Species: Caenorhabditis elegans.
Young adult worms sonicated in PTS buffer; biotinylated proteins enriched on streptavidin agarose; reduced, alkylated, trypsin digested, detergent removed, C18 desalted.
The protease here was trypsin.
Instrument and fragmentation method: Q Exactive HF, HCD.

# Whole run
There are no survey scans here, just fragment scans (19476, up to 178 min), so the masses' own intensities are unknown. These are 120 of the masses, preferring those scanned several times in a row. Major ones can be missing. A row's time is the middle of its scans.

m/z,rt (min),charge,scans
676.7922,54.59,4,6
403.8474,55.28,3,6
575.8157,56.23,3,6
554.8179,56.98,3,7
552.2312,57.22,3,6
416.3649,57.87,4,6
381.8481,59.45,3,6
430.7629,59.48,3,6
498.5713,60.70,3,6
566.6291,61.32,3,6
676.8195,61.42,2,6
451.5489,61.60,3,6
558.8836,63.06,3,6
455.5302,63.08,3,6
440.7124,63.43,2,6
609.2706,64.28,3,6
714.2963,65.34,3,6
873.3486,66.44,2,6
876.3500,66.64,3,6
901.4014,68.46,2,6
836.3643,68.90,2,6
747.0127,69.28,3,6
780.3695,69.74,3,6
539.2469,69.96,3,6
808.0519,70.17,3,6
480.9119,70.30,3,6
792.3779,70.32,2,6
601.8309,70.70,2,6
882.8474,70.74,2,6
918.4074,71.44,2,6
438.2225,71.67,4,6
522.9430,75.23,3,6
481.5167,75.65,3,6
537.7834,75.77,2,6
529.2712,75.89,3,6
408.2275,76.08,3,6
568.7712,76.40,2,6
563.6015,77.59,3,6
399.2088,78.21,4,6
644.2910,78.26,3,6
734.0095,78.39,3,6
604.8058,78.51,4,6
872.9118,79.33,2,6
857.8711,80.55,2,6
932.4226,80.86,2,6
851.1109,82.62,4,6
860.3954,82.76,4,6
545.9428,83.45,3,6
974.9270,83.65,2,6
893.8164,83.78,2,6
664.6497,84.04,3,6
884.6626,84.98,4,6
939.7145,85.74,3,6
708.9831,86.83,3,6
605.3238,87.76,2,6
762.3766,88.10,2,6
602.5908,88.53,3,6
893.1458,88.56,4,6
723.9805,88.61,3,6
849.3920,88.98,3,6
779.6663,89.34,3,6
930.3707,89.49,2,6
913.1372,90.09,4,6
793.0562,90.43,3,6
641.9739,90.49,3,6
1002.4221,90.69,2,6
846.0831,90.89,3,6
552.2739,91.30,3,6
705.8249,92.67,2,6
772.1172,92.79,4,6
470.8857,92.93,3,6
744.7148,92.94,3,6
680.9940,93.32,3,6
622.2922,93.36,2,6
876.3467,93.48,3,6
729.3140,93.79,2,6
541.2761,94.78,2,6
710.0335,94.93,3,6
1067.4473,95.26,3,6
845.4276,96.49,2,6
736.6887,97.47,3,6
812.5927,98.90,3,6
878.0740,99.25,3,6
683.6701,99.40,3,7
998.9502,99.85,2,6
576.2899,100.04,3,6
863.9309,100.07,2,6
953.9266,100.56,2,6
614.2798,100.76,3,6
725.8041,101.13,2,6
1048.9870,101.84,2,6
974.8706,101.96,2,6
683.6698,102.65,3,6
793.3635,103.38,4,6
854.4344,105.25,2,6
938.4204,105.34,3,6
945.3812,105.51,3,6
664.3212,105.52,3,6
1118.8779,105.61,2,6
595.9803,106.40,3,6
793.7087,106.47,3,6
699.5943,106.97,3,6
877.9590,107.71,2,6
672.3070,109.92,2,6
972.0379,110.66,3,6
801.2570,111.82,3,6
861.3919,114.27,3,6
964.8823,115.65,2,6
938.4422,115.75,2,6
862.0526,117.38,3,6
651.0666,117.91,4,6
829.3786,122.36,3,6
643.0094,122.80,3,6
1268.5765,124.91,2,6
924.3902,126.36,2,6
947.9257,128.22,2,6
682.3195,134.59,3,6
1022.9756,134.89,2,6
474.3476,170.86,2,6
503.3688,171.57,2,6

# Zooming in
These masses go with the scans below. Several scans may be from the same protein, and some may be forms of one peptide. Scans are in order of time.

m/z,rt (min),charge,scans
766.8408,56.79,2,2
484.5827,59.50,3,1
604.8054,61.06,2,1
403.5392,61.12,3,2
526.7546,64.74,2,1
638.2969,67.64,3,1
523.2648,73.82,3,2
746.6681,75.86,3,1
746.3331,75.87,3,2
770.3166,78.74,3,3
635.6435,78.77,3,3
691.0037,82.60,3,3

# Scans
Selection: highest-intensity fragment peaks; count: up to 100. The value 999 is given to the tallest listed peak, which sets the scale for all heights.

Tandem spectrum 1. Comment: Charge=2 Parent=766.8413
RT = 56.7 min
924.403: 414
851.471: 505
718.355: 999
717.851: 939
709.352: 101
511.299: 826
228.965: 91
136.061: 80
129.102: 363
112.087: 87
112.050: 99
Fragment annotation: nothing assigned
What it could be: unidentified

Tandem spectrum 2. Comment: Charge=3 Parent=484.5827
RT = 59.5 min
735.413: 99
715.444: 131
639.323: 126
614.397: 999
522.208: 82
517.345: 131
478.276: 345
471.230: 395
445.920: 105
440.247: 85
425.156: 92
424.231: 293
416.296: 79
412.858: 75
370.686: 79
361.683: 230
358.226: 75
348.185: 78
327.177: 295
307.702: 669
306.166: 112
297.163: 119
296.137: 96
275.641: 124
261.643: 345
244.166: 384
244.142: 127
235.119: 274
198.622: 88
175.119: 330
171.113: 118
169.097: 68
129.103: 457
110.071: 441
Fragment annotation: 175.119 (y1), 416.296 (y3), 517.345 (y4), 614.397 (y5), 307.702 (y5^2), 715.444 (y6), 358.226 (y6^2), 244.142 (b2), 471.230 (b5-98), 370.686 (b8-98^2), 169.097 (internal PA)
What it could be:
#1 SRASS[Phospho]PATPTLKR (confidence 0.75)
#2 SRAS[Phospho]SPATPTLKR (confidence 0.20)
Source protein: Serine/arginine repetitive matrix protein 2-like (CELE_F49C12.15, G5EEX7)

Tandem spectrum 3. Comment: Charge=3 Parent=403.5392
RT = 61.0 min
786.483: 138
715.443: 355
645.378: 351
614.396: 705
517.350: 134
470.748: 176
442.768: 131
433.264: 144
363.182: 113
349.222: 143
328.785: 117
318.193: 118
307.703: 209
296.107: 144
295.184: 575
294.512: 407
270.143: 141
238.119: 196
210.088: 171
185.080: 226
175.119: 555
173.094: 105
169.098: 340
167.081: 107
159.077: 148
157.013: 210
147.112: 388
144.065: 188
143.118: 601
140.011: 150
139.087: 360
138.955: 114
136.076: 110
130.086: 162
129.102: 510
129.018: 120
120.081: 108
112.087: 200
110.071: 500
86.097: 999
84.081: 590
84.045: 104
Fragment annotation: 175.119 (y1), 517.350 (y4), 614.396 (y5), 307.703 (y5^2), 715.443 (y6), 786.483 (y7), 295.184 (y8^3), 159.077 (b2), 349.222 (y6-18^2), 433.264 (y8-18^2), 270.143 (internal PAT), 84.081 (K-17 immonium), 86.097 (L/I immonium), 112.087 (R-17 immonium)
What it could be:
#1 ASS[Phospho]PATPTLKR (confidence 0.85)
#2 ASSPAT[Phospho]PTLKR (confidence 0.05)
#3 AS[Phospho]SPATPTLKR (confidence 0.05)
Source protein: Serine/arginine repetitive matrix protein 2-like (CELE_F49C12.15, G5EEX7)

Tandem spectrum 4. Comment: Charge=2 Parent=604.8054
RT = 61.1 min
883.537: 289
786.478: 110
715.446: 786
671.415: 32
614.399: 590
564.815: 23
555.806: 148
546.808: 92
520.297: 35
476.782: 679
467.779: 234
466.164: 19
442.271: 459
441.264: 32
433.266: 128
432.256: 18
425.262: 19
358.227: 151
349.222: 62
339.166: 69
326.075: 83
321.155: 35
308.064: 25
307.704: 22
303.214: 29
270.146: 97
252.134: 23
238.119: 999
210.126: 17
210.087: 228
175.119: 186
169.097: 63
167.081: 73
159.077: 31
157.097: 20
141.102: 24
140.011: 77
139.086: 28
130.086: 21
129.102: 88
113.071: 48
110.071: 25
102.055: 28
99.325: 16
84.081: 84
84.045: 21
Same neutral mass as scan 3, in a different charge state and at about the same time. Shared peaks include scan 3's b2, y1, y5, y5^2, y6 and y7.
Fragment annotation: 175.119 (y1), 303.214 (y2), 614.399 (y5), 307.704 (y5^2), 715.446 (y6), 358.227 (y6^2), 786.478 (y7), 883.537 (y8), 442.271 (y8^2), 159.077 (b2), 326.075 (b3), 349.222 (y6-18^2), 433.266 (y8-18^2), 476.782 (y9-98^2), 520.297 (y10-98^2), 308.064 (b3-18), 141.102 (internal PA-28), 169.097 (internal PA), 252.134 (internal PAT-18), 270.146 (internal PAT), 84.081 (K-17 immonium)
What it could be:
#1 ASS[Phospho]PATPTLKR (confidence 0.99)
Source protein: Serine/arginine repetitive matrix protein 2-like (CELE_F49C12.15, G5EEX7)

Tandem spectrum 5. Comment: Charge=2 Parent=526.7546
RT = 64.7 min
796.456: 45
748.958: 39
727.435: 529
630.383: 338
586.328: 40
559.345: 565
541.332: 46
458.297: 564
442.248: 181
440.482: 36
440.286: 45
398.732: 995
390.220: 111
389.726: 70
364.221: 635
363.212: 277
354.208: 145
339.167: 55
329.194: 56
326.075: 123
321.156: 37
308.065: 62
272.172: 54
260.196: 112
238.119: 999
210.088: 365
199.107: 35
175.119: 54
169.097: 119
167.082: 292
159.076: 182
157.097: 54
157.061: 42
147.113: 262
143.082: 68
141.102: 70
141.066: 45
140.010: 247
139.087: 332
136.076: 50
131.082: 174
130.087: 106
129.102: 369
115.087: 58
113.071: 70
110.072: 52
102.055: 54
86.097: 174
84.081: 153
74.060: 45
Against scan 3, the neutral mass is about 156.10 Da lighter. Shared peaks include scan 3's b2. Shifted by that mass: scan 3's y5 to 458.297 (y4 here), y6 to 559.345 (y5 here), y7 to 630.383 (y6 here).
Fragment annotation: 147.113 (y1), 260.196 (y2), 458.297 (y4), 559.345 (y5), 630.383 (y6), 727.435 (y7), 364.221 (y7^2), 159.076 (b2), 326.075 (b3), 129.102 (y1-18), 130.087 (y1-17), 440.286 (y4-18), 541.332 (y5-18), 796.456 (y8-98), 398.732 (y8-98^2), 442.248 (y9-98^2), 141.066 (b2-18), 308.065 (b3-18), 131.082 (a2), 141.102 (internal PA-28), 169.097 (internal PA), 199.107 (internal TP), 74.060 (T immonium), 84.081 (K-17 immonium), 86.097 (L/I immonium)
What it could be:
#1 ASS[Phospho]PATPTLK (confidence 0.99)
Source protein: Serine/arginine repetitive matrix protein 2-like (CELE_F49C12.15, G5EEX7)

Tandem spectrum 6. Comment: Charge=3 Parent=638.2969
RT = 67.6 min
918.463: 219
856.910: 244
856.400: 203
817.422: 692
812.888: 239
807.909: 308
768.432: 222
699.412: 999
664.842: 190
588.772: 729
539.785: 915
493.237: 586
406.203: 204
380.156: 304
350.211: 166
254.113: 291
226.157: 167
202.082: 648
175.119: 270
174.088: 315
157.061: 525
Fragment annotation: 175.119 (y1), 406.203 (y4), 493.237 (y5), 817.422 (y8), 918.463 (y9), 812.888 (y15^2), 856.400 (y16^2), 202.082 (b2), 174.088 (a2), 226.157 (internal PK)
What it could be:
#1 NSSSINS[Phospho]PKTPNISGSSR (confidence 0.75)
#2 NSSS[Phospho]INSPKTPNISGSSR (confidence 0.10)
Source protein: Serine/arginine repetitive matrix protein 2-like (CELE_F49C12.15, G5EEX7)

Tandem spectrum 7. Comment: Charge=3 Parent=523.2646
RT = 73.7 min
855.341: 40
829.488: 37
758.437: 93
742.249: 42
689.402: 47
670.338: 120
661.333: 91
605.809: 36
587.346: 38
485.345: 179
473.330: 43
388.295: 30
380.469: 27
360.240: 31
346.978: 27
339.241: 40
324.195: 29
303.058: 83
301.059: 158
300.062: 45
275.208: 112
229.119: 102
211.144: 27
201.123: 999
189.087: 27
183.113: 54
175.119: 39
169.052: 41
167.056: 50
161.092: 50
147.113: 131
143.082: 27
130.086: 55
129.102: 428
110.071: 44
Fragment annotation: 147.113 (y1), 275.208 (y2), 388.295 (y3), 485.345 (y4), 670.338 (y11^2), 229.119 (b2), 129.102 (y1-18), 130.086 (y1-17), 661.333 (y11-18^2), 201.123 (a2), 211.144 (internal IP), 339.241 (internal PLK), 110.071 (H immonium)
What it could be:
#1 DLEEDHAC[Carbamidomethyl]IPLKK (confidence 0.99)
Source protein: Elongation factor 2 (eef-2, P29691)

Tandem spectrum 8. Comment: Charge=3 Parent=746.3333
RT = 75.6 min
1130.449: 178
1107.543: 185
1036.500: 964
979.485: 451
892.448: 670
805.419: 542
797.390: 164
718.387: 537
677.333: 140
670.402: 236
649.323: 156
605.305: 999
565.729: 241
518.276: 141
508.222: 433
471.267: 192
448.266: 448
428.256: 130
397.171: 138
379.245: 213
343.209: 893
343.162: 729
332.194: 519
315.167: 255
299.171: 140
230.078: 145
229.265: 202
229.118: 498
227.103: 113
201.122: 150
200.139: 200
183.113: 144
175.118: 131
Fragment annotation: 332.194 (y3), 518.276 (y4), 605.305 (y5), 718.387 (y6), 805.419 (y7), 892.448 (y8), 979.485 (y9), 1036.500 (y10), 1107.543 (y11), 379.245 (b3), 508.222 (b8^2), 1130.449 (b9), 565.729 (b9^2), 200.139 (y2-18), 201.122 (y2-17), 315.167 (y3-17), 448.266 (b4-98), 227.103 (internal PE)
What it could be:
#1 KLHS[Phospho]PEQDDAGSSSISWNAK (confidence 0.99)
Source protein: Protein lin-15A (lin-15A, Q27365)

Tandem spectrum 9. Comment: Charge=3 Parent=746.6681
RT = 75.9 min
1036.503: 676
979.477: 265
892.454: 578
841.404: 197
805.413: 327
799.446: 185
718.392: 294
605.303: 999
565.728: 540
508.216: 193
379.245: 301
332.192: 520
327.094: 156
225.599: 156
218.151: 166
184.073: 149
Fragment annotation: 218.151 (y2), 332.192 (y3), 605.303 (y5), 718.392 (y6), 805.413 (y7), 892.454 (y8), 979.477 (y9), 1036.503 (y10), 379.245 (b3), 508.216 (b8^2), 565.728 (b9^2)
What it could be:
#1 KLHS[Phospho]PEQDDAGSSSISWNAK with an M+1 precursor (confidence 0.99)
Source protein: Protein lin-15A (lin-15A, Q27365)

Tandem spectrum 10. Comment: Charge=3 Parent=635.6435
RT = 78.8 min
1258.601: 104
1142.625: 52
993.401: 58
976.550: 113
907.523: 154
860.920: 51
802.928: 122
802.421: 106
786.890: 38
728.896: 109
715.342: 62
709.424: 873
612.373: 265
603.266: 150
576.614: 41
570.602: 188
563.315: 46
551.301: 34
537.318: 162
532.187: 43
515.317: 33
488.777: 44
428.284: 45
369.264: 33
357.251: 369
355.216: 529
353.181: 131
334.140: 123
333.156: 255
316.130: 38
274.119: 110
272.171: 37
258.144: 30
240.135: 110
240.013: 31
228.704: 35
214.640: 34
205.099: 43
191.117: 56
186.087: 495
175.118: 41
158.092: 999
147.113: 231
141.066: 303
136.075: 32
Fragment annotation: 147.113 (y1), 357.251 (y3), 428.284 (y4), 515.317 (y5), 612.373 (y6), 709.424 (y7), 355.216 (y7^2), 907.523 (y9), 1258.601 (y12), 786.890 (y15^2), 186.087 (b2), 333.156 (b3), 976.550 (y10-98), 488.777 (y10-98^2), 316.130 (b3-17), 158.092 (a2), 205.099 (internal FG), 240.135 (internal EK-18), 258.144 (internal EK), 334.140 (internal FGE), 353.181 (internal PPSA)
What it could be:
#1 NAFGEKPSS[Phospho]PTPPSAPLK (confidence 0.98)
Source protein: Protein lin-15A (lin-15A, Q27365)

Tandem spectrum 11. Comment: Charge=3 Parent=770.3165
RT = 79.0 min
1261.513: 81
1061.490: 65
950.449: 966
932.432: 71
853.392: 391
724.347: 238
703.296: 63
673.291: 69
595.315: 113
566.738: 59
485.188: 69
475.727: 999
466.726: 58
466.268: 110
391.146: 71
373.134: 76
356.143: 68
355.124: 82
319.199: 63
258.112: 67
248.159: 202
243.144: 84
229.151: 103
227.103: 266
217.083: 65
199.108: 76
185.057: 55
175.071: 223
Fragment annotation: 248.159 (y2), 319.199 (y3), 466.268 (y4), 595.315 (y5), 724.347 (y6), 853.392 (y7), 950.449 (y8), 475.727 (y8^2), 175.071 (b2), 391.146 (b4), 932.432 (y8-18), 466.726 (y8-18^2), 1061.490 (y9-18), 258.112 (b3-18), 373.134 (b4-18), 566.738 (b11-98^2), 1261.513 (b12-98), 199.108 (internal EP-28), 217.083 (internal TD), 227.103 (internal EP), 243.144 (internal NK), 356.143 (internal EPE), 485.188 (internal EPEE), 703.296 (internal PEEEFA)
What it could be:
#1 SSTDLNKSS[Phospho]DDEPEEEFATK (confidence 0.50)
#2 SSTDLNKS[Phospho]SDDEPEEEFATK (confidence 0.45)
Source protein: Serine/arginine repetitive matrix protein 2-like (CELE_F49C12.15, G5EEX7)

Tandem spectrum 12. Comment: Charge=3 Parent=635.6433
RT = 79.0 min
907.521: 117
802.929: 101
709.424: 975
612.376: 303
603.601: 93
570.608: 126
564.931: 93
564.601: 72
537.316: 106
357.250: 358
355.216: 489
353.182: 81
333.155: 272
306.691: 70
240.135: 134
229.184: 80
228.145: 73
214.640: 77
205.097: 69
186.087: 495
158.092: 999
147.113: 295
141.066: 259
The same precursor as scan 10 and at about the same time. Shared peaks include that scan's b2, b3, y1, y3, y6, y7, y7^2 and y9.
Fragment annotation: 147.113 (y1), 357.250 (y3), 612.376 (y6), 306.691 (y6^2), 709.424 (y7), 355.216 (y7^2), 907.521 (y9), 186.087 (b2), 333.155 (b3), 158.092 (a2), 205.097 (internal FG), 353.182 (internal PPSA)
What it could be:
#1 NAFGEKPSS[Phospho]PTPPSAPLK (confidence 0.70)
#2 NAFGEKPS[Phospho]SPTPPSAPLK (confidence 0.15)
Source protein: Protein lin-15A (lin-15A, Q27365)

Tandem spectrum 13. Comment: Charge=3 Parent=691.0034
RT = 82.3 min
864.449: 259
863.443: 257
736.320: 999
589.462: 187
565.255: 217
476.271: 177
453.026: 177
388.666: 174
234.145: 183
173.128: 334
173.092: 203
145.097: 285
Fragment annotation: 234.145 (y2), 476.271 (y4), 863.443 (y8), 173.092 (b2), 145.097 (a2), 864.449 (y8 M+1)
What it could be:
#1 ATSTPKS[Phospho]PASSLNSSVLESK (confidence 0.25)
#2 ATST[Phospho]PKSPASSLNSSVLESK (confidence 0.15)
#3 ATSTPKSPAS[Phospho]SLNSSVLESK (confidence 0.05)
#4 ATSTPKSPASS[Phospho]LNSSVLESK (confidence 0.05)
Source protein: Serine/arginine repetitive matrix protein 2-like (CELE_F49C12.15, G5EEX7), if the peptide is right

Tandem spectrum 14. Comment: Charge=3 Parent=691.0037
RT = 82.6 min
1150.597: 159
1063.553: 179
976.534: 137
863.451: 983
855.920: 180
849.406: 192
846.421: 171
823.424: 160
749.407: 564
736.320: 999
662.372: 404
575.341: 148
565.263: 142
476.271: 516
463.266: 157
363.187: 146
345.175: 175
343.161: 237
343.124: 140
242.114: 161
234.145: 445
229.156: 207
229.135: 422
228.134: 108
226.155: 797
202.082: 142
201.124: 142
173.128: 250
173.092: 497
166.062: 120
Fragment annotation: 234.145 (y2), 363.187 (y3), 476.271 (y4), 575.341 (y5), 662.372 (y6), 749.407 (y7), 863.451 (y8), 976.534 (y9), 1063.553 (y10), 1150.597 (y11), 855.920 (y16^2), 173.092 (b2), 345.175 (y3-18), 846.421 (y8-17), 242.114 (b3-18), 343.161 (b4-18), 823.424 (b9-98), 173.128 (internal SL-28), 201.124 (internal SL), 202.082 (internal NS), 226.155 (internal PK), 228.134 (internal LN)
What it could be:
#1 ATSTPKS[Phospho]PASSLNSSVLESK (confidence 0.85)
#2 ATS[Phospho]TPKSPASSLNSSVLESK (confidence 0.05)
Source protein: Serine/arginine repetitive matrix protein 2-like (CELE_F49C12.15, G5EEX7)

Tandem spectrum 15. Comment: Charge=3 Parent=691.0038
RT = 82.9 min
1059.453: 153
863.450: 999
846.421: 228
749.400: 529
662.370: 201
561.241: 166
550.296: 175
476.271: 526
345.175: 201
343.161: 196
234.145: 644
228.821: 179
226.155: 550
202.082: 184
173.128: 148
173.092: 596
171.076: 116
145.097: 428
Fragment annotation: 234.145 (y2), 476.271 (y4), 662.370 (y6), 749.400 (y7), 863.450 (y8), 173.092 (b2), 345.175 (y3-18), 846.421 (y8-17), 343.161 (b4-98), 145.097 (a2), 202.082 (internal NS), 226.155 (internal PK)
What it could be:
#1 ATST[Phospho]PKSPASSLNSSVLESK (confidence 0.35)
#2 ATSTPKS[Phospho]PASSLNSSVLESK (confidence 0.30)
#3 ATS[Phospho]TPKSPASSLNSSVLESK (confidence 0.15)
#4 ATSTPKSPAS[Phospho]SLNSSVLESK (confidence 0.05)
Source protein: Serine/arginine repetitive matrix protein 2-like (CELE_F49C12.15, G5EEX7)

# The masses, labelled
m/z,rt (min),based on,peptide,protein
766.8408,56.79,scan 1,unassigned,-
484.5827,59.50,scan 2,SRASS[Phospho]PATPTLKR (site uncertain),Serine/arginine repetitive matrix protein 2-like (G5EEX7)
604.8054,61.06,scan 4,ASS[Phospho]PATPTLKR,Serine/arginine repetitive matrix protein 2-like (G5EEX7)
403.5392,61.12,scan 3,ASS[Phospho]PATPTLKR (site uncertain),Serine/arginine repetitive matrix protein 2-like (G5EEX7)
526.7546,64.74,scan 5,ASS[Phospho]PATPTLK,Serine/arginine repetitive matrix protein 2-like (G5EEX7)
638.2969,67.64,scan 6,NSSSINS[Phospho]PKTPNISGSSR (site uncertain),Serine/arginine repetitive matrix protein 2-like (G5EEX7)
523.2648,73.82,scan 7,DLEEDHAC[Carbamidomethyl]IPLKK,eef-2
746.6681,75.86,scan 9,KLHS[Phospho]PEQDDAGSSSISWNAK with an M+1 precursor,lin-15A
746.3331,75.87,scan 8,KLHS[Phospho]PEQDDAGSSSISWNAK,lin-15A
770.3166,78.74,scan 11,SSTDLNKSS[Phospho]DDEPEEEFATK (site uncertain),Serine/arginine repetitive matrix protein 2-like (G5EEX7)
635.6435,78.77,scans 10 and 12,NAFGEKPSS[Phospho]PTPPSAPLK,lin-15A
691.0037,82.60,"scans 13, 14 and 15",ATSTPKS[Phospho]PASSLNSSVLESK (site uncertain),Serine/arginine repetitive matrix protein 2-like (G5EEX7)

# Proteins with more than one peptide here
- Scans 2, 3, 4, 5, 6, 11, 14 and 15: 6 peptides of Serine/arginine repetitive matrix protein 2-like (CELE_F49C12.15, G5EEX7). These scans cover residues 251-270, 459-476, 543-562 and 729-741 of its 869 residues. Scan 13 may belong here too.
- Scans 8, 9, 10 and 12: 2 peptides of Protein lin-15A (lin-15A, Q27365). These scans cover residues 448-467 and 504-521 of its 719 residues.